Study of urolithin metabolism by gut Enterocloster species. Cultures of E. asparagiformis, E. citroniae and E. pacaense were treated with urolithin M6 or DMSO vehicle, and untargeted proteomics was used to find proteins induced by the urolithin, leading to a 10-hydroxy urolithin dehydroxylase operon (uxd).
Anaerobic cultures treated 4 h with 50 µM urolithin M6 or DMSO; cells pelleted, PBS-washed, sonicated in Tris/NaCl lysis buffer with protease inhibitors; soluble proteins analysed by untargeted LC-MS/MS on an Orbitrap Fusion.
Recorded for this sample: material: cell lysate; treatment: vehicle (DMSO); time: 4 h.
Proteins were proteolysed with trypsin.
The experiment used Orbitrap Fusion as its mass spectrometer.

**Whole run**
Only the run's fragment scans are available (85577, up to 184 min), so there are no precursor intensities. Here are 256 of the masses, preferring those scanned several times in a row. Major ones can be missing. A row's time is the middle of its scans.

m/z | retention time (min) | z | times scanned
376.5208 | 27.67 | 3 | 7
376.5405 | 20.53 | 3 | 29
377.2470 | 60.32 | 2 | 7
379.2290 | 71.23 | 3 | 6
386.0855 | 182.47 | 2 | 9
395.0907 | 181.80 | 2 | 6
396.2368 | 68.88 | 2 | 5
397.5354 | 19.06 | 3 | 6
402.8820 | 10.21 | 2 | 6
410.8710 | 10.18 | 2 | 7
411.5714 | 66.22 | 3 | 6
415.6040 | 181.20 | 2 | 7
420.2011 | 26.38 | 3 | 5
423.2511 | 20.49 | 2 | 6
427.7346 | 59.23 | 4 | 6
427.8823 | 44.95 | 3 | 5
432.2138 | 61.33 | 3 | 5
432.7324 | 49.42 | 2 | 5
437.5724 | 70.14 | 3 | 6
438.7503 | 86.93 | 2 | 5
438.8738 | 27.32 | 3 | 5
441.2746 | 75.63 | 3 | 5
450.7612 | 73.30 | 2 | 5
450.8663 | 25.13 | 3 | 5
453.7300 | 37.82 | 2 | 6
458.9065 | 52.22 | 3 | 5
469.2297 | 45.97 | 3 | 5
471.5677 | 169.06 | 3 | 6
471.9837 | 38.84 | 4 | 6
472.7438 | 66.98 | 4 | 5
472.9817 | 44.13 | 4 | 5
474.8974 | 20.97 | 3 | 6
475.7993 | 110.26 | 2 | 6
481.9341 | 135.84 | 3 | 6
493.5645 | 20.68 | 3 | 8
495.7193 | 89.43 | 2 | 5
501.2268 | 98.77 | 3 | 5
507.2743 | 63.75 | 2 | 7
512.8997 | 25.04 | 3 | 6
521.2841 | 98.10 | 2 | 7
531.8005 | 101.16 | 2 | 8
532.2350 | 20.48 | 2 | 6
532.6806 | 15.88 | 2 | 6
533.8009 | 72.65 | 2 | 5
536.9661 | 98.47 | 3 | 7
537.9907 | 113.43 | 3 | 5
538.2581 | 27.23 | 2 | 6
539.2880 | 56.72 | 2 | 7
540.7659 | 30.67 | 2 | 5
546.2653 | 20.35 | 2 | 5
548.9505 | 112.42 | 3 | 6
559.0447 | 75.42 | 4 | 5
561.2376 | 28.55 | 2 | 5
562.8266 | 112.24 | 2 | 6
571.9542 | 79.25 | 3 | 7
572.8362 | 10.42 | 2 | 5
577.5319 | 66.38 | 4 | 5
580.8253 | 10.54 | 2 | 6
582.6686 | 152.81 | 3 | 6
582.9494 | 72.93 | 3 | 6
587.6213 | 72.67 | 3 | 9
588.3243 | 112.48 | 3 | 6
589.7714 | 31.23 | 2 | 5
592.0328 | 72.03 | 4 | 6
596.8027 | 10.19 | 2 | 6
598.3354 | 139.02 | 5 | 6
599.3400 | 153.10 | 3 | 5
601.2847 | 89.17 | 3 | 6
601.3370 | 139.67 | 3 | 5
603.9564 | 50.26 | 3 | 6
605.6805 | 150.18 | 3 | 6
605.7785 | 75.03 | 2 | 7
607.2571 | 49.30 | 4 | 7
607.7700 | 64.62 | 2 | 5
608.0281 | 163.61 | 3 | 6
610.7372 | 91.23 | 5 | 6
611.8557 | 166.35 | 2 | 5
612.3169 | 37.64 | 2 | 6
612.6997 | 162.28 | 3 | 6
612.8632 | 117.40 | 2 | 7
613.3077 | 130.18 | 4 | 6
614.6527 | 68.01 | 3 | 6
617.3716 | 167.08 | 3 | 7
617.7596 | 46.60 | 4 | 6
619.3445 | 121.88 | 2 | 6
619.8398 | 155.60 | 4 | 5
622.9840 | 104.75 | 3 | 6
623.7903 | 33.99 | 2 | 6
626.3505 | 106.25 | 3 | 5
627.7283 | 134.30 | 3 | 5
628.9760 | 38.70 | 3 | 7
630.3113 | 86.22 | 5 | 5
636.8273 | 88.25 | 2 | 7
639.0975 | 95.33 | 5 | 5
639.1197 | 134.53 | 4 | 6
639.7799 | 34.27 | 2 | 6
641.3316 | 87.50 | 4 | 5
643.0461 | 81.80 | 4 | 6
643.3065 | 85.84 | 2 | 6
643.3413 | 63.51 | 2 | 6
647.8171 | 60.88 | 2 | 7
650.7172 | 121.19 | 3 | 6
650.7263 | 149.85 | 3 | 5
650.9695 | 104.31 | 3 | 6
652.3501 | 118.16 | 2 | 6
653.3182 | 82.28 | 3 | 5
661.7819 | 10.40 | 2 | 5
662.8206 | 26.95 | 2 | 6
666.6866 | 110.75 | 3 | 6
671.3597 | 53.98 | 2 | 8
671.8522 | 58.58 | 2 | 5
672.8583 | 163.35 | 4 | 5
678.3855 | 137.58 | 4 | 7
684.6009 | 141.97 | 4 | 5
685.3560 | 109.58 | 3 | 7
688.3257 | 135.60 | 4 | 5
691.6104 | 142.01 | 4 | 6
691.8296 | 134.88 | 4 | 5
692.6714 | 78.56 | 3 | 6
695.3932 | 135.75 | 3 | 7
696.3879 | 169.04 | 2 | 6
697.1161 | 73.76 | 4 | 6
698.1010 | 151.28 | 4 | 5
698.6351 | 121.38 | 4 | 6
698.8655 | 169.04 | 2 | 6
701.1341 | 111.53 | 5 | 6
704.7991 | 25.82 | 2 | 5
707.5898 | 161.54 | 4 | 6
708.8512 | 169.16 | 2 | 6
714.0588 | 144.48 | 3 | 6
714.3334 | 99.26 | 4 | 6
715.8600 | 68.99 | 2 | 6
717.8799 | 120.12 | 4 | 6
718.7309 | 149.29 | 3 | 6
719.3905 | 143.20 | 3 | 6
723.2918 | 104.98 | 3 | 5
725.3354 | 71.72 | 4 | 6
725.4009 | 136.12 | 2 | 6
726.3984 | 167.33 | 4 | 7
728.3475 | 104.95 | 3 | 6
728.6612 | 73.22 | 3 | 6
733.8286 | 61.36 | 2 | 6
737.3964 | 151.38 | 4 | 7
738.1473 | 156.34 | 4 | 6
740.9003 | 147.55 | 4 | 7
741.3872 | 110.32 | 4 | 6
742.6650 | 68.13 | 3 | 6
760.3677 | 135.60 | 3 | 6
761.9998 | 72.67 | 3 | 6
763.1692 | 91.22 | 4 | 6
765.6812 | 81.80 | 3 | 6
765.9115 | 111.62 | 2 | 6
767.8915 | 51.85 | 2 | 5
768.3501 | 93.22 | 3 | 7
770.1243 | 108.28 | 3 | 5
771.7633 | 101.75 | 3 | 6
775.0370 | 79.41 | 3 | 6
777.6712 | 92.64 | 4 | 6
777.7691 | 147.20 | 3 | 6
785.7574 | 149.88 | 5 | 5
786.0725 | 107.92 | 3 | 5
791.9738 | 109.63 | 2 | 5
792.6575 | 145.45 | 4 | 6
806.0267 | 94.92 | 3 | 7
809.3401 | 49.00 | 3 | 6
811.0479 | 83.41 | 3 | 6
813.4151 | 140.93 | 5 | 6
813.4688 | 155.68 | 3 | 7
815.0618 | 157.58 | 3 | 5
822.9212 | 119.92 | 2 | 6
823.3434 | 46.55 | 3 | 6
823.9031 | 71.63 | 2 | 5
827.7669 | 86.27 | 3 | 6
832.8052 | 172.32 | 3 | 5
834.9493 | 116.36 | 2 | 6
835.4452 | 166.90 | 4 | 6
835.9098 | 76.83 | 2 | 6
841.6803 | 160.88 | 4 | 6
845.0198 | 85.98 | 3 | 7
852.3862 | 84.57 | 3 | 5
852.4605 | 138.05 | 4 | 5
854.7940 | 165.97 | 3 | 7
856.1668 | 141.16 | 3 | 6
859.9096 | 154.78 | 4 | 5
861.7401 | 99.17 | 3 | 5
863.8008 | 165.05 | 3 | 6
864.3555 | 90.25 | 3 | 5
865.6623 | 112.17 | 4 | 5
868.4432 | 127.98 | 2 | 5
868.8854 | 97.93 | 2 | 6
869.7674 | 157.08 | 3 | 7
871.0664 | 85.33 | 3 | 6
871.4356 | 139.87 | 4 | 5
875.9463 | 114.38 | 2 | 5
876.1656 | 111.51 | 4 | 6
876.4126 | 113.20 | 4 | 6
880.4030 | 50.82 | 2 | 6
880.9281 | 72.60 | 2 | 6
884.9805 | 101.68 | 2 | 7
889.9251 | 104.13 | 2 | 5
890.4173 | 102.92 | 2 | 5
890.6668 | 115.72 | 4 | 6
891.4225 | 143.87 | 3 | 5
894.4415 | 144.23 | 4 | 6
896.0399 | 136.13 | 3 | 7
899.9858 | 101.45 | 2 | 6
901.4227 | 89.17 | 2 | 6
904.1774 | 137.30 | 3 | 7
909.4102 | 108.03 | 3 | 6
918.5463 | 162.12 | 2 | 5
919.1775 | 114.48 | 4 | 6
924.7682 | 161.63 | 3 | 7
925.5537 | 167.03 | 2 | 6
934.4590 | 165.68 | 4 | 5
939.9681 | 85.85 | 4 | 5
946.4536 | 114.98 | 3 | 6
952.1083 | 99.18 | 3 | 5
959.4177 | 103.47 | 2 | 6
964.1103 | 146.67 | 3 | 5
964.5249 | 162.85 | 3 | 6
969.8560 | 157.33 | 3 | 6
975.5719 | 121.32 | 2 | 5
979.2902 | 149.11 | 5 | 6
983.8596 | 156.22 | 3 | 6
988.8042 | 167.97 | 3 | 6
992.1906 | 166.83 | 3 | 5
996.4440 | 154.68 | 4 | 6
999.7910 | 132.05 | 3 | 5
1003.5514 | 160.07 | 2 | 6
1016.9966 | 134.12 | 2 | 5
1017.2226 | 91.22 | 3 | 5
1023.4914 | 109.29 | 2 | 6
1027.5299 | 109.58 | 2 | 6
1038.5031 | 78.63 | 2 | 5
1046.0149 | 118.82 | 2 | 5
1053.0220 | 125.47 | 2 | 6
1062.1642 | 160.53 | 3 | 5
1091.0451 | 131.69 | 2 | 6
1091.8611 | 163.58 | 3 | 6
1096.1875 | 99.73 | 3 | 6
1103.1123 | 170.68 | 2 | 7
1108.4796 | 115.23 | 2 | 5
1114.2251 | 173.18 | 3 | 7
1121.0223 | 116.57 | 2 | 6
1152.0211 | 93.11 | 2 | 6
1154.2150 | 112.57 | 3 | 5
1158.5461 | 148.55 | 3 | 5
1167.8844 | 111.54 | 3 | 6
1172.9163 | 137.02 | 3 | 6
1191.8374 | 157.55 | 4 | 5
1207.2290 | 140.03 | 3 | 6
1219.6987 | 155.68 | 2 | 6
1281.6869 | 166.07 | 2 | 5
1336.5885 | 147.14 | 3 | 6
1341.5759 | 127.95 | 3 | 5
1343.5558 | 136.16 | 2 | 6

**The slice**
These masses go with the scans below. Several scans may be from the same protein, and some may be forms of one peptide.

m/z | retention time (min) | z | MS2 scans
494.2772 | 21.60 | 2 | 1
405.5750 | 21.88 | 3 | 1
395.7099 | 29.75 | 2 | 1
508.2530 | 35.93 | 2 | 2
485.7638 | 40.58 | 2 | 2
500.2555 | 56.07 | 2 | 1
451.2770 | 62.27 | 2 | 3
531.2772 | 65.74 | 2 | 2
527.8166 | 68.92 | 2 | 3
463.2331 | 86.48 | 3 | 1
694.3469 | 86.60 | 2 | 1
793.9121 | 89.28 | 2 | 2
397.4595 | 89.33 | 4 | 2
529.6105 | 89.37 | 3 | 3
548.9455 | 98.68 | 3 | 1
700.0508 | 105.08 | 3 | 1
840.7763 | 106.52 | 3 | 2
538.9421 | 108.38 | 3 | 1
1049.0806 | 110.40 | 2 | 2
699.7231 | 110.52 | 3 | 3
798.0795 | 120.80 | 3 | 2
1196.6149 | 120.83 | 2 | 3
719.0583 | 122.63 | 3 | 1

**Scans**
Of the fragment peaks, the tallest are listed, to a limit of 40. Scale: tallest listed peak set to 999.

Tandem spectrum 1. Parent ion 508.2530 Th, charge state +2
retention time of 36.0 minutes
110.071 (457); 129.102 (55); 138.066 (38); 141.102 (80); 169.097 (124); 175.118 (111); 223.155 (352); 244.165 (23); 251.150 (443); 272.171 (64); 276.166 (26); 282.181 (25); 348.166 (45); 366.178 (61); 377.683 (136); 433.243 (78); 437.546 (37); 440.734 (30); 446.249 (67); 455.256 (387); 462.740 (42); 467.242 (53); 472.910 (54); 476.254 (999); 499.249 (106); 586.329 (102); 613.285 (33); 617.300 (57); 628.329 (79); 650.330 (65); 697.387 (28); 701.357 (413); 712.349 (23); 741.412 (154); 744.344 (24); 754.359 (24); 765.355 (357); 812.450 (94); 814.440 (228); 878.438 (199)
What each peak is:
y1 175.12
y2 276.17
y5 650.33
y6 765.36
y7 878.44
b2 251.15
b3 366.18
y5-CH4SO 586.33
y6-CH4SO 701.36
y7-CH4SO 814.44
b3-H2O 348.17
a2 223.16
precursor-CH4SO 2+ 476.25
precursor-H2O 2+ 499.25
imm H 110.07
Top hit: HLDM[+15.9949]NLTR, almost certain
Source protein: Chaperone protein DnaK (dnaK, A0A3E2VLI7, Enterocloster citroniae)

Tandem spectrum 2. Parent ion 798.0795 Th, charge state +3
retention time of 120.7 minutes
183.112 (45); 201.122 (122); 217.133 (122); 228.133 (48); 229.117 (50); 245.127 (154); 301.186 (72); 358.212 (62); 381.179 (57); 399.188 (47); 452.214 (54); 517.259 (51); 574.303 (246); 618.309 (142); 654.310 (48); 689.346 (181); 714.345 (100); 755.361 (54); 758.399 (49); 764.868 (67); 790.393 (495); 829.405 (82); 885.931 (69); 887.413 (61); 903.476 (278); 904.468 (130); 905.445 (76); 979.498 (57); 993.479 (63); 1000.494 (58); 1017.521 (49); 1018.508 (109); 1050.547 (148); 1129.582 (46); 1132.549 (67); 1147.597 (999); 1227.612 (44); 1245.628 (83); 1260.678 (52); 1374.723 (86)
What each peak is:
y3 301.19
y5 517.26
y6 618.31
y7 689.35
y8 790.39
y9 903.48
y10 1050.55
y11 1147.60
y11 2+ 574.30
y12 1260.68
y13 1374.72
b2 229.12
b10 1018.51
b11 1132.55
b12 1245.63
y11-H2O 1129.58
b4-H2O 399.19
b9-H2O 887.41
b10-H2O 1000.49
b12-H2O 1227.61
a2 201.12
internal PF-CO 217.13
internal NI 228.13
internal PF 245.13
internal LPF 358.21
Top hit: EVSTATTTNINLPFITATSEGPK, almost certain
Source protein: Chaperone protein DnaK (dnaK, A0A3E2VLI7, Enterocloster citroniae)

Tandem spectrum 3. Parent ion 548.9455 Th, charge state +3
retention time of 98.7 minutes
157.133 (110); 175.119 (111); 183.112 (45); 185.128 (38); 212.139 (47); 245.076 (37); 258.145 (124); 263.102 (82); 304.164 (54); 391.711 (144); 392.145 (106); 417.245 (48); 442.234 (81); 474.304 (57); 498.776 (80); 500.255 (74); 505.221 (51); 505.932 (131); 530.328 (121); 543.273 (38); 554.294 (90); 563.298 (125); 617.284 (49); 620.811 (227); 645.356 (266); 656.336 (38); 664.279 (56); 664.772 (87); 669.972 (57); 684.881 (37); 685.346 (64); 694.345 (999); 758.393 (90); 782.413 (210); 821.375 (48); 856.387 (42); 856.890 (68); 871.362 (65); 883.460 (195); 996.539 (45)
What each peak is:
y1 175.12
y2 304.16
y3 417.25
y4 530.33
y5 645.36
y6 782.41
y6 2+ 391.71
y7 883.46
y7 2+ 442.23
y8 996.54
y8 2+ 498.78
y9 2+ 563.30
y10 2+ 620.81
y11 2+ 694.35
b2 258.15
y9-H2O 2+ 554.29
y11-H2O 2+ 685.35
precursor-NH3 3+ 543.27
internal DE 245.08
internal FD 263.10
internal FDE 392.15
Top hit: AK[+58.0055]FDELTHDLIER, about even
Source protein: Chaperone protein DnaK (dnaK, A0A3E2VLI7, Enterocloster citroniae), if the peptide is right

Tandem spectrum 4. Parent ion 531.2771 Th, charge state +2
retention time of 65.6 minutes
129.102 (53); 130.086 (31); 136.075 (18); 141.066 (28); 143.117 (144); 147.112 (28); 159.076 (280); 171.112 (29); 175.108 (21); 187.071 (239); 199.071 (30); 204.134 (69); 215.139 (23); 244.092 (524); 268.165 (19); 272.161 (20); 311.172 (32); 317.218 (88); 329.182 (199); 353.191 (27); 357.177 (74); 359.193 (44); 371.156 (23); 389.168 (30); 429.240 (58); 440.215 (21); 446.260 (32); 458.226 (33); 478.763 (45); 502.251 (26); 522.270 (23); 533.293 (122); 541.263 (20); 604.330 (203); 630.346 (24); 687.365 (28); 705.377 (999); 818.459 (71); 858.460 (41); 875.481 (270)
What each peak is:
y1 147.11
y2 204.13
y3 317.22
y4 446.26
y5 533.29
y6 604.33
y7 705.38
y7 2+ 353.19
y8 818.46
y9 875.48
b2 187.07
b3 244.09
b4 357.18
b5 458.23
y1-H2O 129.10
y1-NH3 130.09
y7-H2O 687.37
y9-NH3 858.46
b5-H2O 440.22
a2 159.08
a4 329.18
precursor-H2O 2+ 522.27
internal GI-CO 143.12
internal GI 171.11
internal IT 215.14
internal GIT 272.16
internal TASE 389.17
Top hit: DAGITASELGK, almost certain
Source protein: Chaperone protein DnaK (dnaK, A0A3E2VLI7, Enterocloster citroniae)

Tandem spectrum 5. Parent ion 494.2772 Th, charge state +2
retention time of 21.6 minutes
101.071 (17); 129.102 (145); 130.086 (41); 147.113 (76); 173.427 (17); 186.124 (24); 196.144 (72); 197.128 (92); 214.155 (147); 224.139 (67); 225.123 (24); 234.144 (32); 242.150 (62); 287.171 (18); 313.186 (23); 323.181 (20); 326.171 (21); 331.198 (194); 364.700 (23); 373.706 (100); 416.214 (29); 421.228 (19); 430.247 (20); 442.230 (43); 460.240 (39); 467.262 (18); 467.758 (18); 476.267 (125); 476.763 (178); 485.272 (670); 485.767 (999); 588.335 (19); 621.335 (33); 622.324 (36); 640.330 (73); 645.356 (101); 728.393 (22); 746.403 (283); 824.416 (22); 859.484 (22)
What each peak is:
y1 147.11
y2 234.14
y3 331.20
y4 460.24
y5 588.34
y6 645.36
y6 2+ 323.18
y7 746.40
y7 2+ 373.71
y8 859.48
y8 2+ 430.25
b2 242.15
b8 2+ 421.23
y1-H2O 129.10
y1-NH3 130.09
y3-H2O 313.19
y4-H2O 442.23
y7-H2O 728.39
y7-H2O 2+ 364.70
b2-H2O 224.14
b2-NH3 225.12
b3-NH3 326.17
b6-NH3 640.33
b8-NH3 824.42
a1 101.07
a2 214.16
precursor-H2O 2+ 485.27
precursor-NH3 2+ 485.77
internal GK 186.12
internal TGK 287.17
internal TGKE 416.21
Top hit: QLTGKEPSK, almost certain
Source protein: Chaperone protein DnaK (dnaK, A0A3E2VLI7, Enterocloster citroniae)

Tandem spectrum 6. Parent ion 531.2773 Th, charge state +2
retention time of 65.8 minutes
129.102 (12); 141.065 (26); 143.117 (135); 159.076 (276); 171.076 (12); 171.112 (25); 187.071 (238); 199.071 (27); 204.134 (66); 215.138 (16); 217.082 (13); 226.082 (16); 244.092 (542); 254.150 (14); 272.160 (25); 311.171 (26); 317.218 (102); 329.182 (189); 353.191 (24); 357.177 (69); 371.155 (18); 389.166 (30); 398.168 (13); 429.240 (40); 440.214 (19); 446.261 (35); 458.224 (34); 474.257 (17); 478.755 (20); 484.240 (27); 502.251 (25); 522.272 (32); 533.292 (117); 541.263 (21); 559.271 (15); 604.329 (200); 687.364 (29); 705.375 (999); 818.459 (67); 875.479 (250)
The same precursor as scan 4 and at about the same time. Recurring here: scan 4's y3, y4, y5, y6, y7, y7 2+, y8 and y9.
What each peak is:
y2 204.13
y3 317.22
y4 446.26
y5 533.29
y6 604.33
y7 705.38
y7 2+ 353.19
y8 818.46
y9 875.48
b2 187.07
b3 244.09
b4 357.18
b5 458.22
y1-H2O 129.10
y7-H2O 687.36
b3-H2O 226.08
b5-H2O 440.21
a2 159.08
a4 329.18
precursor-H2O 2+ 522.27
internal GI-CO 143.12
internal GI 171.11
internal SE-H2O 199.07
internal IT 215.14
internal SE 217.08
internal GIT-H2O 254.15
internal GIT 272.16
internal TASE 389.17
Top hit: DAGITASELGK, almost certain
Source protein: Chaperone protein DnaK (dnaK, A0A3E2VLI7, Enterocloster citroniae)

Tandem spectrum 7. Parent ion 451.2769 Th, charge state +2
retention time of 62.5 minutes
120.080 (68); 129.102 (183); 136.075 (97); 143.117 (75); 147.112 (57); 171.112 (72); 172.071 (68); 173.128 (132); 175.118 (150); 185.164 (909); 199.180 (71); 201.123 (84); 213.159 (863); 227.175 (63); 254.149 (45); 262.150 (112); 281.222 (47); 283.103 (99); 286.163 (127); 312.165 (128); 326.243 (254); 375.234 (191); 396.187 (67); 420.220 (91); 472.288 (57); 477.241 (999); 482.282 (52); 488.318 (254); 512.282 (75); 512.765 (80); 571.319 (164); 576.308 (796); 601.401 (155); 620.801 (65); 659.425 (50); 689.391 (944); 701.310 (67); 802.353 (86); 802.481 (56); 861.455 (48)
What each peak is:
y1 175.12
y4 420.22
y5 477.24
y6 576.31
y7 689.39
y8 802.48
b2 213.16
b3 326.24
a2 185.16
internal LL-CO 199.18
internal LL 227.18
Top hit: VLLVGGSTR, almost certain
Source protein: Chaperone protein DnaK (dnaK, A0A3E2VLI7, Enterocloster citroniae)

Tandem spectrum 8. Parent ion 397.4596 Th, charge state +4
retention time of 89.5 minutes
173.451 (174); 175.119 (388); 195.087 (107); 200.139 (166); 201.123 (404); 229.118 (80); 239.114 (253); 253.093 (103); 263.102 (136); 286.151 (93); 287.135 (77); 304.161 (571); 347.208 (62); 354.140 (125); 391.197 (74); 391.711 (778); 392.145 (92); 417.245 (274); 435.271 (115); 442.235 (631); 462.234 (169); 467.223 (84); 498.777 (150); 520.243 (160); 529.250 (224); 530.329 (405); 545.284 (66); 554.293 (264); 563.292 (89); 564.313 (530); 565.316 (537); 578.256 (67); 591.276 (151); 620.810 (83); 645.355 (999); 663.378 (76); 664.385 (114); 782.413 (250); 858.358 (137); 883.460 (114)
What each peak is:
y1 175.12
y2 304.16
y3 417.25
y4 530.33
y5 645.36
y6 782.41
y6 2+ 391.71
y7 883.46
y7 2+ 442.24
y8 2+ 498.78
y9 2+ 563.29
y10 2+ 620.81
b2 200.14
b3 347.21
b4 462.23
b5 591.28
b9 2+ 529.25
y2-H2O 286.15
y2-NH3 287.14
y9-H2O 2+ 554.29
b9-H2O 2+ 520.24
internal DL-CO 201.12
internal DL 229.12
internal TH 239.11
internal HD 253.09
internal FD 263.10
internal THD 354.14
internal KFD 391.20
internal FDE 392.15
internal LTHD 467.22
Top hit: AKFDELTHDLIER, almost certain
Source protein: Chaperone protein DnaK (dnaK, A0A3E2VLI7, Enterocloster citroniae)

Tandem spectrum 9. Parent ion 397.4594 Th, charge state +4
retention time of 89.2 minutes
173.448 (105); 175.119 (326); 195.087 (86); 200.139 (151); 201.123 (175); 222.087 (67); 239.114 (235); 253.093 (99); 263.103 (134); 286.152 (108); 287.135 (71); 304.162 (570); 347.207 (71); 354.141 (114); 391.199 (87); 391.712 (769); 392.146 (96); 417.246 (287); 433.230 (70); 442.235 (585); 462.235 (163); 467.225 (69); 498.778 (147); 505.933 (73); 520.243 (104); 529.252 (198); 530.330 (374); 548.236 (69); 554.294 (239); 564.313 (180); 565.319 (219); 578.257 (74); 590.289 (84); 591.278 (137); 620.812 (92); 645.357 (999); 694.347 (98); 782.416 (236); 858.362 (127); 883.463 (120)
The same precursor as scan 8 and at about the same time. The peaks in common include that scan's y4, y5, y6, y6 2+, y7, y7 2+, y8 2+ and y10 2+.
What each peak is:
y1 175.12
y2 304.16
y3 417.25
y4 530.33
y5 645.36
y6 782.42
y6 2+ 391.71
y7 883.46
y7 2+ 442.24
y8 2+ 498.78
y10 2+ 620.81
y11 2+ 694.35
y12 3+ 505.93
b2 200.14
b3 347.21
b4 462.24
b5 591.28
b9 2+ 529.25
y2-H2O 286.15
y2-NH3 287.14
y7-H2O 2+ 433.23
y9-H2O 2+ 554.29
b9-H2O 2+ 520.24
internal TH 239.11
internal HD 253.09
internal FD 263.10
internal THD 354.14
internal KFD 391.20
internal FDE 392.15
internal LTHD 467.23
Top hit: AKFDELTHDLIER, almost certain
Source protein: Chaperone protein DnaK (dnaK, A0A3E2VLI7, Enterocloster citroniae)

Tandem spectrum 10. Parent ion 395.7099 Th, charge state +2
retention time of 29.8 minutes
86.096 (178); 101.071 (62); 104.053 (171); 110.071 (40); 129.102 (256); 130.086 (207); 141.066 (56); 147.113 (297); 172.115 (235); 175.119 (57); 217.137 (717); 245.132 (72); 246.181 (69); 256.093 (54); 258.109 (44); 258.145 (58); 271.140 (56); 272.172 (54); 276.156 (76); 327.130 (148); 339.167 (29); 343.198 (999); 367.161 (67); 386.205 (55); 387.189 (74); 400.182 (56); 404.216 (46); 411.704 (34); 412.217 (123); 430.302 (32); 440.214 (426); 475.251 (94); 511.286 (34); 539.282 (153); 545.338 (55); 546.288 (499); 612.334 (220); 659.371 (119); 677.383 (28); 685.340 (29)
What each peak is:
y1 147.11
y2 276.16
y3 404.22
y4 475.25
y5 546.29
y6 659.37
b2 245.13
y1-H2O 129.10
y1-NH3 130.09
y2-H2O 258.15
y3-H2O 386.21
a2 217.14
internal QE 258.11
internal AAQ 271.14
internal AAQE 400.18
imm L/I 86.10
imm Q 101.07
imm M 104.05
Top hit: MIAAQEK, almost certain
Source protein: Chaperone protein DnaK (dnaK, A0A3E2VLI7, Enterocloster citroniae)

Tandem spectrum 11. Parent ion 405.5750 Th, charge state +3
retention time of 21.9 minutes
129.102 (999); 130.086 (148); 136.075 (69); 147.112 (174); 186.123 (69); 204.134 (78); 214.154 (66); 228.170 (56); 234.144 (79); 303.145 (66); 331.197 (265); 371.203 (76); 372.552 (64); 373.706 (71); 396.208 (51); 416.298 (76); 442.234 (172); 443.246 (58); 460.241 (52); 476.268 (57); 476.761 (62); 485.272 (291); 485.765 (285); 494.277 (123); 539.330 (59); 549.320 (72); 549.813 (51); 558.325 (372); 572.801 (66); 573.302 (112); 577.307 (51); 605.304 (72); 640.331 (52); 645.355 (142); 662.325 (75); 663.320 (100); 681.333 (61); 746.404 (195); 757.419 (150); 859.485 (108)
Against scan 5, the neutral mass is about 227.16 Da heavier. The peaks in common include scan 5's y1, y2, y3, y4, y6, y7, y7 2+ and y8.
What each peak is:
y1 147.11
y2 234.14
y3 331.20
y4 460.24
y6 645.36
y7 746.40
y7 2+ 373.71
y8 859.49
y9 2+ 494.28
y10 2+ 558.33
y10 3+ 372.55
b2 228.17
y1-H2O 129.10
y1-NH3 130.09
y4-H2O 442.23
y9-H2O 2+ 485.27
y9-NH3 2+ 485.77
y10-H2O 2+ 549.32
y10-NH3 2+ 549.81
internal GK 186.12
Top hit: VKQLTGKEPSK, almost certain
Source protein: Chaperone protein DnaK (dnaK, A0A3E2VLI7, Enterocloster citroniae)

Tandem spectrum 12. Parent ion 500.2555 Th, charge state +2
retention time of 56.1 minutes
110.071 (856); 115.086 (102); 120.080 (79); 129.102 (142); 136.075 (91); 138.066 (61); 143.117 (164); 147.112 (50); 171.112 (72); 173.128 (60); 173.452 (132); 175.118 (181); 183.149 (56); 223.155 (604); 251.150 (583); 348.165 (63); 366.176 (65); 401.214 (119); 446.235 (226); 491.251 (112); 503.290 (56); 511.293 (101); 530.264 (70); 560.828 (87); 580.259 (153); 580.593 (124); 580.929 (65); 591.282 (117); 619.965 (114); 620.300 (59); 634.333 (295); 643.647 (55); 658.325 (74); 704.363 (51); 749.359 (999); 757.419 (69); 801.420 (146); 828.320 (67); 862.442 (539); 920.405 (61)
Against scan 1, the neutral mass is about 16.00 Da lighter. Shared peaks include scan 1's b2, b3 and y1. Moved by the same mass: that scan's y5 to 634.33, y6 to 749.36, y7 to 862.44.
What each peak is:
y1 175.12
y4 503.29
y5 634.33
y6 749.36
y7 862.44
b2 251.15
b3 366.18
b3-H2O 348.17
a2 223.16
precursor-H2O 2+ 491.25
imm H 110.07
Top hit: HLDMNLTR, almost certain
Source protein: Chaperone protein DnaK (dnaK, A0A3E2VLI7, Enterocloster citroniae)

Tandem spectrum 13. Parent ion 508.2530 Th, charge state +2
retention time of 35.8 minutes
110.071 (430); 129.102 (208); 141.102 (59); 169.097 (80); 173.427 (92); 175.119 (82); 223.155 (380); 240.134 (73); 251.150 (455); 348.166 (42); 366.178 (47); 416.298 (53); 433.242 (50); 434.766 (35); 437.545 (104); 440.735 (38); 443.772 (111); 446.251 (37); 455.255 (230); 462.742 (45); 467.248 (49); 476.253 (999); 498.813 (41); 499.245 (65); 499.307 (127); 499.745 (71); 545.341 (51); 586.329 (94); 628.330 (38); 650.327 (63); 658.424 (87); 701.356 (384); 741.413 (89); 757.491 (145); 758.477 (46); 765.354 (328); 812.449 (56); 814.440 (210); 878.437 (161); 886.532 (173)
The same precursor as scan 1 and at about the same time. The peaks in common include scan 1's b2, b3, y1, y5, y6 and y7.
What each peak is:
y1 175.12
y5 650.33
y6 765.35
y7 878.44
b2 251.15
b3 366.18
y5-CH4SO 586.33
y6-CH4SO 701.36
y7-CH4SO 814.44
b3-H2O 348.17
a2 223.16
precursor-CH4SO 2+ 476.25
precursor-H2O 2+ 499.25
imm H 110.07
precursor-H2O 2+ isotope 499.75
Top hit: HLDM[+15.9949]NLTR, almost certain
Source protein: Chaperone protein DnaK (dnaK, A0A3E2VLI7, Enterocloster citroniae)
Looks chimeric with: KEVIELRK (2+), giving y3 416.30, y4 545.34, y5 658.42, y6 757.49, y7 886.53

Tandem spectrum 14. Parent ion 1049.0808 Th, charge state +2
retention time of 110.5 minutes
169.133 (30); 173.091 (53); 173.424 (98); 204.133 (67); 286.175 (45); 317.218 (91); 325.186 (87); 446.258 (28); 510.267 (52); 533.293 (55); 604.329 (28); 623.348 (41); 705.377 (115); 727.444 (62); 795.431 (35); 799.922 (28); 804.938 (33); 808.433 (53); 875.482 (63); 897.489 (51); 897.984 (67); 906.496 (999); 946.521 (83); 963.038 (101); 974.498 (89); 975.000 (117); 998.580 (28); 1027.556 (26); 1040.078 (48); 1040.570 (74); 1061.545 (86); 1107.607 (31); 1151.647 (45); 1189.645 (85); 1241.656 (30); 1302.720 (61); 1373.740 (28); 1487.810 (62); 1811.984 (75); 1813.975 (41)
Relative to scan 6, the neutral mass is about 1035.61 Da heavier. Recurring here: scan 6's y2, y3, y4, y5, y6, y7 and y9.
What each peak is:
y2 204.13
y3 317.22
y4 446.26
y5 533.29
y6 604.33
y7 705.38
y9 875.48
y10 946.52
y11 1061.55
y12 1189.65
y13 1302.72
y15 1487.81
y16 2+ 808.43
y18 1811.98
y18 2+ 906.50
y19 2+ 963.04
b2 173.09
b3 286.18
b8 795.43
b11 1151.65
y16-NH3 2+ 799.92
y18-H2O 2+ 897.49
y18-NH3 2+ 897.98
precursor-H2O 2+ 1040.08
precursor-NH3 2+ 1040.57
internal PVQ 325.19
internal PVQNA 510.27
internal PVQNAL 623.35
Top hit: TAIPVQNALKDAGITASELGK, almost certain
Source protein: Chaperone protein DnaK (dnaK, A0A3E2VLI7, Enterocloster citroniae)

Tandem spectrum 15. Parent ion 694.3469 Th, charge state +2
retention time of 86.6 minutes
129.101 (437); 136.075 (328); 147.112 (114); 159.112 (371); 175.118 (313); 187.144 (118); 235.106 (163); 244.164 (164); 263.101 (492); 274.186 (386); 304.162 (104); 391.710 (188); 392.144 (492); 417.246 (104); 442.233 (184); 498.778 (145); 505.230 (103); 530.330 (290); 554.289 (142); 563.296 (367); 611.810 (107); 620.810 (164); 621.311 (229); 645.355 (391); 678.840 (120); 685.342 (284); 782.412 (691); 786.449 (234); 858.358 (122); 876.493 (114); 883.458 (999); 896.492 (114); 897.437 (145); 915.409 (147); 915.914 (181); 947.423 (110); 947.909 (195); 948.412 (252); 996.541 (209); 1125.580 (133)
Compared with scan 9, the neutral mass is about 199.13 Da lighter. Shared peaks include that scan's y4, y5, y6, y6 2+, y7, y7 2+, y8 2+ and y10 2+. Shifted by that mass: that scan's b4 to 263.10 (b2 here), b5 to 392.14 (b3 here).
What each peak is:
y1 175.12
y2 304.16
y3 417.25
y4 530.33
y5 645.36
y6 782.41
y6 2+ 391.71
y7 883.46
y7 2+ 442.23
y8 996.54
y8 2+ 498.78
y9 1125.58
y9 2+ 563.30
y10 2+ 620.81
b2 263.10
b3 392.14
b4 505.23
b7 858.36
y9-H2O 2+ 554.29
y10-H2O 2+ 611.81
a2 235.11
precursor-H2O 2+ 685.34
y10 2+ isotope 621.31
Top hit: FDELTHDLIER, almost certain
Source protein: Chaperone protein DnaK (dnaK, A0A3E2VLI7, Enterocloster citroniae)

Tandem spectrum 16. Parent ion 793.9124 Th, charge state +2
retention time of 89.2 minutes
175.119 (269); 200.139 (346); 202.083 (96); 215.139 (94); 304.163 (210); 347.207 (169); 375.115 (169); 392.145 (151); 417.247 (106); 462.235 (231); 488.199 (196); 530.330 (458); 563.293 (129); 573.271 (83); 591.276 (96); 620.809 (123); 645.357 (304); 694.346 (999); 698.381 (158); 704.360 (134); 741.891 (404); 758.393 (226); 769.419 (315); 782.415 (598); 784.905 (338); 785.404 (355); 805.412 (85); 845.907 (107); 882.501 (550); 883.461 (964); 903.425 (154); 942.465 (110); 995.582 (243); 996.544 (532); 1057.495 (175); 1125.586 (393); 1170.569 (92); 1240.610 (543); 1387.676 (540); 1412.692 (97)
The same neutral mass as scan 8, at another charge and at about the same time. The peaks in common include scan 8's y2, y3, y4, y5, y6, y7, y9 2+ and y10 2+.
What each peak is:
y1 175.12
y2 304.16
y3 417.25
y4 530.33
y5 645.36
y6 782.42
y7 883.46
y8 996.54
y9 1125.59
y9 2+ 563.29
y10 1240.61
y10 2+ 620.81
y11 1387.68
y11 2+ 694.35
y12 2+ 758.39
b2 200.14
b3 347.21
b4 462.24
b5 591.28
b6 704.36
b7 805.41
b8 942.47
b9 1057.50
b10 1170.57
b12 1412.69
b5-H2O 573.27
precursor-H2O 2+ 784.91
precursor-NH3 2+ 785.40
internal LT 215.14
internal FDE 392.15
Top hit: AKFDELTHDLIER, almost certain
Source protein: Chaperone protein DnaK (dnaK, A0A3E2VLI7, Enterocloster citroniae)

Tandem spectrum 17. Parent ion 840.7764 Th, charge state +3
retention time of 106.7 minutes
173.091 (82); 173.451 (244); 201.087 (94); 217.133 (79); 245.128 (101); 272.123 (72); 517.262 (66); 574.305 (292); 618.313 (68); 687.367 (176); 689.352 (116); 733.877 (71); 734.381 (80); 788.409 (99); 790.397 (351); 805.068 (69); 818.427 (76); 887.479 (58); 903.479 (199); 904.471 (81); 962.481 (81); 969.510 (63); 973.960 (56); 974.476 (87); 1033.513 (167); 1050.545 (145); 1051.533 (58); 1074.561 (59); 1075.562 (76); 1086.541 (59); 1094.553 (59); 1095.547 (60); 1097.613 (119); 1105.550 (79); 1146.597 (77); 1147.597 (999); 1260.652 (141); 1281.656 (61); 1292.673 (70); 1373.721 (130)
Compared with scan 2, the neutral mass is about 128.09 Da heavier. The peaks in common include scan 2's y5, y6, y7, y8, y9, y10, y11 and y11 2+. Shifted by that mass: scan 2's b10 to 1146.60 (b11 here), b11 to 1260.65 (b12 here), b12 to 1373.72 (b13 here).
What each peak is:
y5 517.26
y6 618.31
y7 689.35
y8 790.40
y9 903.48
y10 1050.55
y11 1147.60
y11 2+ 574.31
b8 818.43
b10 1033.51
b11 1146.60
b12 1260.65
b13 1373.72
b13 2+ 687.37
internal TA 173.09
internal PF-CO 217.13
internal PF 245.13
Top hit: KEVSTATTTNINLPFITATSEGPK, highly likely
Source protein: Chaperone protein DnaK (dnaK, A0A3E2VLI7, Enterocloster citroniae)

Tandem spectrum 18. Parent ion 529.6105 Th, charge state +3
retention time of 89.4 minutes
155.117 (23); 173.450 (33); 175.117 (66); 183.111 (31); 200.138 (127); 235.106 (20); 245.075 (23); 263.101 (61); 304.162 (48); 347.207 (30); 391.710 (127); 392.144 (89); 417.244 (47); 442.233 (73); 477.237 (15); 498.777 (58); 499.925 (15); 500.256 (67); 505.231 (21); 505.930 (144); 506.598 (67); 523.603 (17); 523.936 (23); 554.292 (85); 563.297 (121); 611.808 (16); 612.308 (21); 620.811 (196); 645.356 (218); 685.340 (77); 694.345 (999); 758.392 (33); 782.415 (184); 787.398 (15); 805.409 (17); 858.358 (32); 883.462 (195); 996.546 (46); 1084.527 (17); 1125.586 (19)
The same neutral mass as scan 8, at another charge and at about the same time. The peaks in common include scan 8's y5, y6, y6 2+, y7, y7 2+, y8 2+, y9 2+ and y10 2+.
What each peak is:
y1 175.12
y2 304.16
y3 417.24
y5 645.36
y6 782.42
y6 2+ 391.71
y7 883.46
y7 2+ 442.23
y8 996.55
y8 2+ 498.78
y9 1125.59
y9 2+ 563.30
y10 2+ 620.81
y11 2+ 694.35
y12 2+ 758.39
y12 3+ 505.93
b2 200.14
b3 347.21
b7 805.41
y9-H2O 2+ 554.29
y10-H2O 2+ 611.81
y11-H2O 2+ 685.34
b2-NH3 183.11
b7-H2O 787.40
precursor-H2O 3+ 523.60
precursor-NH3 3+ 523.94
internal FD-CO 235.11
internal DE 245.08
internal FD 263.10
internal FDE 392.14
internal FDEL 505.23
y10-H2O 2+ isotope 612.31
Top hit: AKFDELTHDLIER, almost certain
Source protein: Chaperone protein DnaK (dnaK, A0A3E2VLI7, Enterocloster citroniae)

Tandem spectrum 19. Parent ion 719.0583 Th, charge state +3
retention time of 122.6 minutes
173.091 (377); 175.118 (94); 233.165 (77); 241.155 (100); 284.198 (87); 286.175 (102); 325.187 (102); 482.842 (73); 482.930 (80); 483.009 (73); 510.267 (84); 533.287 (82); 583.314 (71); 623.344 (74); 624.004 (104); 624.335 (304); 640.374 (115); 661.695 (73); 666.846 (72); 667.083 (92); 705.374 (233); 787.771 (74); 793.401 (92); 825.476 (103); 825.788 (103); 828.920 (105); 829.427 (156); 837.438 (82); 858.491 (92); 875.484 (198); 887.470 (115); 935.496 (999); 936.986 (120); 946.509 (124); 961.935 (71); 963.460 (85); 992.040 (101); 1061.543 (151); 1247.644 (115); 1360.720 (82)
Compared with scan 14, this peptide measures about 58.01 Da heavier. Recurring here: that scan's b2, b3, y5, y7, y9, y10 and y11. Shifted by that mass, divided by the ion's charge: that scan's y12 to 1247.64, y13 to 1360.72, y16 2+ to 837.44, y18 2+ to 935.50, y19 2+ to 992.04.
What each peak is:
y5 533.29
y7 705.37
y9 875.48
y10 946.51
y11 1061.54
y12 1247.64
y12 2+ 624.34
y13 1360.72
y16 2+ 837.44
y18 2+ 935.50
y18 3+ 624.00
y19 2+ 992.04
y19 3+ 661.70
b2 173.09
b3 286.18
y16-NH3 2+ 828.92
internal PVQ 325.19
internal PVQNA 510.27
y16-NH3 2+ isotope 829.43
Top hit: TAIPVQNALK[+58.0055]DAGITASELGK, more likely than not
Source protein: Chaperone protein DnaK (dnaK, A0A3E2VLI7, Enterocloster citroniae), if the peptide is right

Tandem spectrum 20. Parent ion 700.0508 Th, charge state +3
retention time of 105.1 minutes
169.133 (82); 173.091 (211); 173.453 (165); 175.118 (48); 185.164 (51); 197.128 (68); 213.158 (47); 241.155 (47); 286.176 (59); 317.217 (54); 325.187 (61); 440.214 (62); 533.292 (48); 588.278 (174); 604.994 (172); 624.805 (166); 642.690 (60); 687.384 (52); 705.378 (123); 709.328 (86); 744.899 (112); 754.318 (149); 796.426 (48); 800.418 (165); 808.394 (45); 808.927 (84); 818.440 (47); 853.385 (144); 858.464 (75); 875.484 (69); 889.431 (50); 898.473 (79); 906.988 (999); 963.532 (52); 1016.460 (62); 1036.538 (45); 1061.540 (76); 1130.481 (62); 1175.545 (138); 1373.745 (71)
Relative to scan 14, this peptide measures about 0.98 Da heavier. The peaks in common include that scan's b2, b3, y3, y5, y7, y9 and y11. Moved by the same mass, divided by the ion's charge: scan 14's b8 to 796.43, y16 2+ to 808.93, y18 2+ to 906.99, y19 2+ to 963.53.
What each peak is:
y3 317.22
y5 533.29
y7 705.38
y9 875.48
y11 1061.54
y14 2+ 687.38
y15 2+ 744.90
y16 2+ 808.93
y17 2+ 858.46
y18 2+ 906.99
y18 3+ 604.99
y19 2+ 963.53
y19 3+ 642.69
b2 173.09
b3 286.18
b8 796.43
y16-NH3 2+ 800.42
y18-NH3 2+ 898.47
b17-NH3 2+ 818.44
internal PV-CO 169.13
internal PV 197.13
internal PVQ 325.19
internal PVQN[+0.9840] 440.21
Top hit: TAIPVQN[+0.9840]ALKDAGITASELGK, almost certain
Source protein: Chaperone protein DnaK (dnaK, A0A3E2VLI7, Enterocloster citroniae)

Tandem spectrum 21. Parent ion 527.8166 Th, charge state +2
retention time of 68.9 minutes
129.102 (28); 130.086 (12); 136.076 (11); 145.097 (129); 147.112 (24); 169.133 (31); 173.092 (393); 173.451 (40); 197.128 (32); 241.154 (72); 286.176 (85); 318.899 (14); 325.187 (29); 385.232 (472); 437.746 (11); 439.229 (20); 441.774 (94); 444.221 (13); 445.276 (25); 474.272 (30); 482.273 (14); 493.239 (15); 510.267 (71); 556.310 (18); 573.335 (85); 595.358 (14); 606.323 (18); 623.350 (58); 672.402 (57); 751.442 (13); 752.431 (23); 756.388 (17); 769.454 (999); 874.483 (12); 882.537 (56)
Compared with scan 14, this peptide measures about 1042.53 Da lighter. Shared peaks include that scan's b2 and b3. Moved by the same mass, divided by the ion's charge: scan 14's y12 to 147.11 (y1 here), y15 to 445.28 (y4 here), y18 to 769.45 (y7 here), y18 2+ to 385.23 (y7 2+ here), y19 2+ to 441.77 (y8 2+ here).
What each peak is:
y1 147.11
y4 445.28
y5 573.34
y6 672.40
y7 769.45
y7 2+ 385.23
y8 882.54
y8 2+ 441.77
b2 173.09
b3 286.18
y1-H2O 129.10
y1-NH3 130.09
y5-NH3 556.31
y7-NH3 752.43
a2 145.10
internal PV-CO 169.13
internal PV 197.13
internal PVQ 325.19
internal PVQN 439.23
internal PVQNA 510.27
internal PVQNAL 623.35
Top hit: TAIPVQNALK, almost certain
Source protein: Chaperone protein DnaK (dnaK, A0A3E2VLI7, Enterocloster citroniae)

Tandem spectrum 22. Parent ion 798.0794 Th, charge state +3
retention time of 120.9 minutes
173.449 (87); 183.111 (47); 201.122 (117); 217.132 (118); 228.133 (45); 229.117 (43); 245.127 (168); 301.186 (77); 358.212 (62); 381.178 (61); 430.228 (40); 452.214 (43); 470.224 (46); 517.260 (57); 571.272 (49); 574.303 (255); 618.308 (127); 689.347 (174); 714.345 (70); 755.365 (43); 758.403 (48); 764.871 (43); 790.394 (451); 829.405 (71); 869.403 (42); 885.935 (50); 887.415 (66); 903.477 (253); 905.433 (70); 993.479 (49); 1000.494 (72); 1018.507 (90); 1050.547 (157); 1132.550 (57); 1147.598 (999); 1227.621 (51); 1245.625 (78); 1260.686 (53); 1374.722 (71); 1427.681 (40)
Same precursor as scan 2 and at about the same time. The peaks in common include that scan's y7, y8, y9, y10, y11, y11 2+, y12 and y13.
What each peak is:
y3 301.19
y4 430.23
y5 517.26
y6 618.31
y7 689.35
y8 790.39
y9 903.48
y10 1050.55
y11 1147.60
y11 2+ 574.30
y12 1260.69
y13 1374.72
b2 229.12
b9 905.43
b10 1018.51
b11 1132.55
b12 1245.63
b5-H2O 470.22
b6-H2O 571.27
b9-H2O 887.42
b10-H2O 1000.49
b12-H2O 1227.62
a2 201.12
internal PF-CO 217.13
internal NI 228.13
internal PF 245.13
internal LPF 358.21
Top hit: EVSTATTTNINLPFITATSEGPK, almost certain
Source protein: Chaperone protein DnaK (dnaK, A0A3E2VLI7, Enterocloster citroniae)

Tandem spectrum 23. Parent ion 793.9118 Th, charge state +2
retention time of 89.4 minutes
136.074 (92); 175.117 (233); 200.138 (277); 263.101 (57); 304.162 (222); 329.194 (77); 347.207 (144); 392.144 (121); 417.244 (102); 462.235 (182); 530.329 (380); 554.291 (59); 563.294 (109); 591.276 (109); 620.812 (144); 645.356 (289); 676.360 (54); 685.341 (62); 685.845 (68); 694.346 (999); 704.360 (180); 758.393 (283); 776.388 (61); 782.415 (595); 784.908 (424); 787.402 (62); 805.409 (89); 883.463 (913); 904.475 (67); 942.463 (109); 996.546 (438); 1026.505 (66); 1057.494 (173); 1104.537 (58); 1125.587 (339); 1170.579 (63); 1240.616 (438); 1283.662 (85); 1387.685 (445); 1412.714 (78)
The same neutral mass as scan 8, in a different charge state and at about the same time. Recurring here: that scan's y2, y3, y4, y5, y6, y7, y9 2+ and y10 2+.
What each peak is:
y1 175.12
y2 304.16
y3 417.24
y4 530.33
y5 645.36
y6 782.42
y7 883.46
y8 996.55
y9 1125.59
y9 2+ 563.29
y10 1240.62
y10 2+ 620.81
y11 1387.69
y11 2+ 694.35
y12 2+ 758.39
b2 200.14
b3 347.21
b4 462.24
b5 591.28
b6 704.36
b7 805.41
b8 942.46
b9 1057.49
b10 1170.58
b11 1283.66
b12 1412.71
y9-H2O 2+ 554.29
y11-H2O 2+ 685.34
b3-H2O 329.19
b7-H2O 787.40
precursor-H2O 2+ 784.91
internal FD 263.10
internal FDE 392.14
y11-H2O 2+ isotope 685.85
Top hit: AKFDELTHDLIER, almost certain
Source protein: Chaperone protein DnaK (dnaK, A0A3E2VLI7, Enterocloster citroniae)

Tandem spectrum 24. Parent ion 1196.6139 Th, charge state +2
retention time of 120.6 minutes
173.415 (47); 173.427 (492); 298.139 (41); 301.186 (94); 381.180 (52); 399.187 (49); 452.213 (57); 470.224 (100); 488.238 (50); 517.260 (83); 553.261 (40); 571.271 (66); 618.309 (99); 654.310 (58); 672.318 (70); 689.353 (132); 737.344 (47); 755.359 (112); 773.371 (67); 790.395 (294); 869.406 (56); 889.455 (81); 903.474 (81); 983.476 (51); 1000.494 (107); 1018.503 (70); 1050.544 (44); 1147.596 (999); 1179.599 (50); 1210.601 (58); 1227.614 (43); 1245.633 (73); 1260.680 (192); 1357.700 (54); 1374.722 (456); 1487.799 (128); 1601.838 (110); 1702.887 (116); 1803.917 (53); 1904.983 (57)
The same neutral mass as scan 22, at another charge and at about the same time. Shared peaks include that scan's y6, y7, y8, y9, y10, y11, y12 and y13.
What each peak is:
y3 301.19
y5 517.26
y6 618.31
y7 689.35
y8 790.40
y9 903.47
y10 1050.54
y11 1147.60
y12 1260.68
y13 1374.72
y14 1487.80
y15 1601.84
y16 1702.89
y17 1803.92
y18 1904.98
b5 488.24
b10 1018.50
b12 1245.63
y13-NH3 1357.70
b3-H2O 298.14
b4-H2O 399.19
b5-H2O 470.22
b6-H2O 571.27
b7-H2O 672.32
b8-H2O 773.37
b10-H2O 1000.49
b12-H2O 1227.61
Top hit: EVSTATTTNINLPFITATSEGPK, almost certain
Source protein: Chaperone protein DnaK (dnaK, A0A3E2VLI7, Enterocloster citroniae)

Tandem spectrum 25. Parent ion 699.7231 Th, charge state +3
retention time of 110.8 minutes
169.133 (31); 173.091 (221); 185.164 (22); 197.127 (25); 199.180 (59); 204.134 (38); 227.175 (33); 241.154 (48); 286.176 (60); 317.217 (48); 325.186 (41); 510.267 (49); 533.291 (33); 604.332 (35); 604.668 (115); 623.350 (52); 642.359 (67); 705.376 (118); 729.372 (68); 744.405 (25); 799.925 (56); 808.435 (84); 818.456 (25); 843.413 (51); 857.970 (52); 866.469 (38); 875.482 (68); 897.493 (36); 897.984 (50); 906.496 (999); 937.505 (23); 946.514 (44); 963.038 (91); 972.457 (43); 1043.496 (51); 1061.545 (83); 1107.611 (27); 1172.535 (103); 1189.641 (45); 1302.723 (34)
The same neutral mass as scan 14, at another charge and at about the same time. Recurring here: scan 14's y9, y10, y11, y12, y13, y16 2+, y18 2+ and y19 2+.
What each peak is:
y2 204.13
y3 317.22
y5 533.29
y6 604.33
y7 705.38
y8 818.46
y9 875.48
y10 946.51
y11 1061.55
y12 1189.64
y13 1302.72
y15 2+ 744.41
y16 2+ 808.44
y17 2+ 857.97
y18 2+ 906.50
y18 3+ 604.67
y19 2+ 963.04
y19 3+ 642.36
b2 173.09
b3 286.18
y16-NH3 2+ 799.93
y18-H2O 2+ 897.49
y18-NH3 2+ 897.98
internal PV-CO 169.13
internal PV 197.13
internal PVQ 325.19
internal PVQNA 510.27
internal PVQNAL 623.35
Top hit: TAIPVQNALKDAGITASELGK, almost certain
Source protein: Chaperone protein DnaK (dnaK, A0A3E2VLI7, Enterocloster citroniae)

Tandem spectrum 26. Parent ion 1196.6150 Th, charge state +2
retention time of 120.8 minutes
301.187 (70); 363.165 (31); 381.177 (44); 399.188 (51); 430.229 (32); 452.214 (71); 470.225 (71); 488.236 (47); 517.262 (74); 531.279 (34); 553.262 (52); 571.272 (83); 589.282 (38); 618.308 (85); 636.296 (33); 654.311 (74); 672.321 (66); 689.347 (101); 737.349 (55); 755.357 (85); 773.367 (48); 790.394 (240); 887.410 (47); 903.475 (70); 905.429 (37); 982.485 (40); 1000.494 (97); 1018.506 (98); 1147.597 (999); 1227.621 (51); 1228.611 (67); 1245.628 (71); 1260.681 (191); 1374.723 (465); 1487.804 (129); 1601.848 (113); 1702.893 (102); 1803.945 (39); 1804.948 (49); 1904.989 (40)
The same neutral mass as scan 22, in a different charge state and at about the same time. Shared peaks include scan 22's y5, y6, y7, y8, y9, y11, y12 and y13.
What each peak is:
y3 301.19
y4 430.23
y5 517.26
y6 618.31
y7 689.35
y8 790.39
y9 903.48
y11 1147.60
y12 1260.68
y13 1374.72
y14 1487.80
y15 1601.85
y16 1702.89
y17 1803.95
y18 1904.99
b5 488.24
b6 589.28
b9 905.43
b10 1018.51
b12 1245.63
b4-H2O 399.19
b5-H2O 470.23
b6-H2O 571.27
b7-H2O 672.32
b8-H2O 773.37
b9-H2O 887.41
b10-H2O 1000.49
b12-H2O 1227.62
b12-NH3 1228.61
y17 isotope 1804.95
Top hit: EVSTATTTNINLPFITATSEGPK, almost certain
Source protein: Chaperone protein DnaK (dnaK, A0A3E2VLI7, Enterocloster citroniae)

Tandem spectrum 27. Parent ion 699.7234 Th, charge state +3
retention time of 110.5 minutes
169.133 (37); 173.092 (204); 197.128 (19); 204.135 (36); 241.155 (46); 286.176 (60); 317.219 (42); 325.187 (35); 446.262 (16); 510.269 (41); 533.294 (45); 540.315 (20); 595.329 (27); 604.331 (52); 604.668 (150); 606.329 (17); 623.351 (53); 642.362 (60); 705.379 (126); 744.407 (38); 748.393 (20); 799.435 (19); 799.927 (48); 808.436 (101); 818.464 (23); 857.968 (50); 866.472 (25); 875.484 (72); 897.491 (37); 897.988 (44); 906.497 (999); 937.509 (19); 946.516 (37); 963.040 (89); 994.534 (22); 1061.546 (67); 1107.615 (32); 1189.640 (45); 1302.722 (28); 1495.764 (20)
The same precursor as scan 25 and at about the same time. Shared peaks include scan 25's y13, y15 2+, y16 2+, y17 2+, y18 2+, y18 3+, y19 2+ and y19 3+.
What each peak is:
y2 204.14
y3 317.22
y4 446.26
y5 533.29
y6 604.33
y7 705.38
y8 818.46
y9 875.48
y10 946.52
y11 1061.55
y12 1189.64
y12 2+ 595.33
y13 1302.72
y15 2+ 744.41
y16 2+ 808.44
y17 2+ 857.97
y18 2+ 906.50
y18 3+ 604.67
y19 2+ 963.04
y19 3+ 642.36
b2 173.09
b3 286.18
y16-H2O 2+ 799.44
y16-NH3 2+ 799.93
y18-H2O 2+ 897.49
y18-NH3 2+ 897.99
internal PV-CO 169.13
internal PV 197.13
internal PVQ 325.19
internal PVQNA 510.27
internal PVQNAL 623.35
Top hit: TAIPVQNALKDAGITASELGK, almost certain
Source protein: Chaperone protein DnaK (dnaK, A0A3E2VLI7, Enterocloster citroniae)

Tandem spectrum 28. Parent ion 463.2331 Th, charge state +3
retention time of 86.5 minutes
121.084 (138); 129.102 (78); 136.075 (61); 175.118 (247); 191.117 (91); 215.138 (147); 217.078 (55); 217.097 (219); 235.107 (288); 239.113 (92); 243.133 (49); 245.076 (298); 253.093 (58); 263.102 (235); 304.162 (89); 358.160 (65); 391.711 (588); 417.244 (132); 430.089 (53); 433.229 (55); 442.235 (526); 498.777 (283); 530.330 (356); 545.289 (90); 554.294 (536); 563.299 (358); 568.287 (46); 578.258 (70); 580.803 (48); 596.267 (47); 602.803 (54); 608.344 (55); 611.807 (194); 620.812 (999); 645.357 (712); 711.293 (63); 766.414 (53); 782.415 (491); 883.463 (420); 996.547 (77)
The same neutral mass as scan 15, in a different charge state and at about the same time. The peaks in common include scan 15's y6, y6 2+, y7, y7 2+, y8, y8 2+, y9 2+ and y10 2+.
What each peak is:
y1 175.12
y2 304.16
y3 417.24
y4 530.33
y5 645.36
y6 782.42
y6 2+ 391.71
y7 883.46
y7 2+ 442.24
y8 996.55
y8 2+ 498.78
y9 2+ 563.30
y10 2+ 620.81
b2 263.10
y7-H2O 2+ 433.23
y9-H2O 2+ 554.29
y10-H2O 2+ 611.81
a2 235.11
internal LT 215.14
internal TH 239.11
internal EL 243.13
internal DE 245.08
internal HD 253.09
internal DEL 358.16
Top hit: FDELTHDLIER, almost certain
Source protein: Chaperone protein DnaK (dnaK, A0A3E2VLI7, Enterocloster citroniae)

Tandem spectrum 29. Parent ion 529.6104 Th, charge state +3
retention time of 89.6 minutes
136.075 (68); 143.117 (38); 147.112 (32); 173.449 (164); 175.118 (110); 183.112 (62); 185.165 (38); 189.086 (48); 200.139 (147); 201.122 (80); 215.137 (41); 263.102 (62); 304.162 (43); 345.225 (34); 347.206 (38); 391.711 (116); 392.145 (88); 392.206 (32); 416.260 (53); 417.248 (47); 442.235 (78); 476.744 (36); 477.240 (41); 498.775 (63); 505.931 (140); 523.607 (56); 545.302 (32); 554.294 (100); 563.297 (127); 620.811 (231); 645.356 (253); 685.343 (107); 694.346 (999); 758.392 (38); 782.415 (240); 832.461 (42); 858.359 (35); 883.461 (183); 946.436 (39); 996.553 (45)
Same neutral mass as scan 8, in a different charge state and at about the same time. Recurring here: that scan's y5, y6, y6 2+, y7, y7 2+, y8 2+, y9 2+ and y10 2+.
What each peak is:
y1 175.12
y2 304.16
y3 417.25
y5 645.36
y6 782.42
y6 2+ 391.71
y7 883.46
y7 2+ 442.24
y8 996.55
y8 2+ 498.78
y9 2+ 563.30
y10 2+ 620.81
y11 2+ 694.35
y12 2+ 758.39
y12 3+ 505.93
b2 200.14
b3 347.21
y9-H2O 2+ 554.29
y11-H2O 2+ 685.34
b2-NH3 183.11
precursor-H2O 3+ 523.61
internal LT 215.14
internal FD 263.10
internal FDE 392.15
Top hit: AKFDELTHDLIER, almost certain
Source protein: Chaperone protein DnaK (dnaK, A0A3E2VLI7, Enterocloster citroniae)

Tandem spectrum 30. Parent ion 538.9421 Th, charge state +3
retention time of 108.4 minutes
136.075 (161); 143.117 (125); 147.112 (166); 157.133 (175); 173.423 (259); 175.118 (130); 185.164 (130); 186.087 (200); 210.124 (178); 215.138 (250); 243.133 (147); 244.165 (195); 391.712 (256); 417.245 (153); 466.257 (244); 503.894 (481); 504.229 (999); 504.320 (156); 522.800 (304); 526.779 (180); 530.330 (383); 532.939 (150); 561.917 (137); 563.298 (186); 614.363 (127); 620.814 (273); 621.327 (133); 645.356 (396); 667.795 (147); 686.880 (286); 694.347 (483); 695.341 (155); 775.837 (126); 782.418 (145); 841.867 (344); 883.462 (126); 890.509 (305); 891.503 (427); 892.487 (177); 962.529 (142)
Relative to scan 16, this peptide measures about 27.99 Da heavier. Shared peaks include that scan's y3, y4, y5, y6, y7, y9 2+, y10 2+ and y11 2+.
What each peak is:
y1 175.12
y3 417.25
y4 530.33
y5 645.36
y6 782.42
y6 2+ 391.71
y7 883.46
y9 2+ 563.30
y10 2+ 620.81
y11 2+ 694.35
b2-H2O 210.12
precursor-H2O 3+ 532.94
Top hit: [+27.9949]-AKFDELTHDLIER, about even; alternatively AK[+27.9949]FDELTHDLIER, less likely
Source protein: Chaperone protein DnaK (dnaK, A0A3E2VLI7, Enterocloster citroniae)

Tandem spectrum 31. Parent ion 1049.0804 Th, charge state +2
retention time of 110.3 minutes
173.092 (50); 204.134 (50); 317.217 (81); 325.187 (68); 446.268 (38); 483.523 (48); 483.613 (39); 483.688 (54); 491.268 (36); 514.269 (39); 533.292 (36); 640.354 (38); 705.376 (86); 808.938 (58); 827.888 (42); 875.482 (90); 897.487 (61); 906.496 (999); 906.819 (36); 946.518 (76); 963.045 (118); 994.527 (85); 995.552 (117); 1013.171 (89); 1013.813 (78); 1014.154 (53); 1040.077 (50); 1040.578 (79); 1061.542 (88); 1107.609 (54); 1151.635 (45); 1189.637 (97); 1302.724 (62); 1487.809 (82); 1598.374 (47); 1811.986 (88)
Same precursor as scan 14 and at about the same time. The peaks in common include scan 14's y10, y11, y12, y13, y15, y18, y18 2+ and y19 2+.
What each peak is:
y2 204.13
y3 317.22
y5 533.29
y7 705.38
y9 875.48
y10 946.52
y11 1061.54
y12 1189.64
y13 1302.72
y15 1487.81
y18 1811.99
y18 2+ 906.50
y19 2+ 963.05
b2 173.09
b11 1151.64
b13 2+ 640.35
y18-H2O 2+ 897.49
precursor-H2O 2+ 1040.08
internal PVQ 325.19
precursor-H2O 2+ isotope 1040.58
Top hit: TAIPVQNALKDAGITASELGK, almost certain
Source protein: Chaperone protein DnaK (dnaK, A0A3E2VLI7, Enterocloster citroniae)

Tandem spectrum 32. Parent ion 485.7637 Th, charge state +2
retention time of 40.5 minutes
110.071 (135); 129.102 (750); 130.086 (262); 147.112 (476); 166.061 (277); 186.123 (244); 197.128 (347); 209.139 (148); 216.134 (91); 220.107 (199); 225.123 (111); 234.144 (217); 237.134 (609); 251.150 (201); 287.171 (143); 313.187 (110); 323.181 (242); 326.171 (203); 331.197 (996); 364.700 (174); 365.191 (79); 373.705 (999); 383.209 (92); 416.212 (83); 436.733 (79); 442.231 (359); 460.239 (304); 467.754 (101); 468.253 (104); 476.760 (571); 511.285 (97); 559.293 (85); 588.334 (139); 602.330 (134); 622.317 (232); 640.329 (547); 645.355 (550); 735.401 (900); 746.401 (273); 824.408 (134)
Relative to scan 5, the neutral mass is about 17.03 Da lighter. Recurring here: that scan's y2, y3, y4, y5, y6, y6 2+, y7 and y7 2+. Shifted by that mass: scan 5's b2 to 225.12.
What each peak is:
y1 147.11
y2 234.14
y3 331.20
y4 460.24
y5 588.33
y6 645.36
y6 2+ 323.18
y7 746.40
y7 2+ 373.71
b2 225.12
b3 326.17
b5 511.29
b6 640.33
b8 824.41
y1-H2O 129.10
y1-NH3 130.09
y2-H2O 216.13
y3-H2O 313.19
y4-H2O 442.23
y7-H2O 2+ 364.70
y7-NH3 2+ 365.19
b6-H2O 622.32
a2 197.13
precursor-H2O 2+ 476.76
internal GK 186.12
internal TGK 287.17
internal TGKE 416.21
Top hit: [-17.0265]-QLTGKEPSK, almost certain
Source protein: Chaperone protein DnaK (dnaK, A0A3E2VLI7, Enterocloster citroniae)

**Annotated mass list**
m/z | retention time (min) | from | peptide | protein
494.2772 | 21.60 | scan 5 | QLTGKEPSK | dnaK
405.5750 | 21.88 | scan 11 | VKQLTGKEPSK | dnaK
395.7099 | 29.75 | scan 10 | MIAAQEK | dnaK
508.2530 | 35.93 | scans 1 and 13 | HLDM[+15.9949]NLTR | dnaK
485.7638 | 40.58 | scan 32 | [-17.0265]-QLTGKEPSK | dnaK
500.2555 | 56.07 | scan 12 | HLDMNLTR | dnaK
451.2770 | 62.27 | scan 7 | VLLVGGSTR | dnaK
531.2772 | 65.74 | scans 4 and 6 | DAGITASELGK | dnaK
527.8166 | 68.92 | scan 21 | TAIPVQNALK | dnaK
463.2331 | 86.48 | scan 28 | FDELTHDLIER | dnaK
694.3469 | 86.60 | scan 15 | FDELTHDLIER | dnaK
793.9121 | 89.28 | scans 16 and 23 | AKFDELTHDLIER | dnaK
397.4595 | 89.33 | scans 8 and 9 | AKFDELTHDLIER | dnaK
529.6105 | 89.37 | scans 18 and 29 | AKFDELTHDLIER | dnaK
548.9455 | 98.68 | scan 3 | AK[+58.0055]FDELTHDLIER (uncertain) | dnaK, if the peptide is right
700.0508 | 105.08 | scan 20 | TAIPVQN[+0.9840]ALKDAGITASELGK | dnaK
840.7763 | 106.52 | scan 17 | KEVSTATTTNINLPFITATSEGPK | dnaK
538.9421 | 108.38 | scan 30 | [+27.9949]-AKFDELTHDLIER (site uncertain) | dnaK
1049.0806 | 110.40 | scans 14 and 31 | TAIPVQNALKDAGITASELGK | dnaK
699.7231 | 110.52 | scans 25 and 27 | TAIPVQNALKDAGITASELGK | dnaK
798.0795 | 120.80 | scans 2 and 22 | EVSTATTTNINLPFITATSEGPK | dnaK
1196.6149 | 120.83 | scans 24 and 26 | EVSTATTTNINLPFITATSEGPK | dnaK
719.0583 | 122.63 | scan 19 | TAIPVQNALK[+58.0055]DAGITASELGK (uncertain) | dnaK, if the peptide is right

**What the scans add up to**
- Scans 1, 2, 4, 5, 6, 7, 8, 9, 10, 11, 12, 13, 14, 15, 16, 17, 18, 20, 21, 22, 23, 24, 25, 26, 27, 28, 29, 30, 31 and 32: 12 peptides of Chaperone protein DnaK (dnaK, A0A3E2VLI7, Enterocloster citroniae). These scans cover residues 242-334 of its 620 residues. Scans 3 and 19 may belong here too.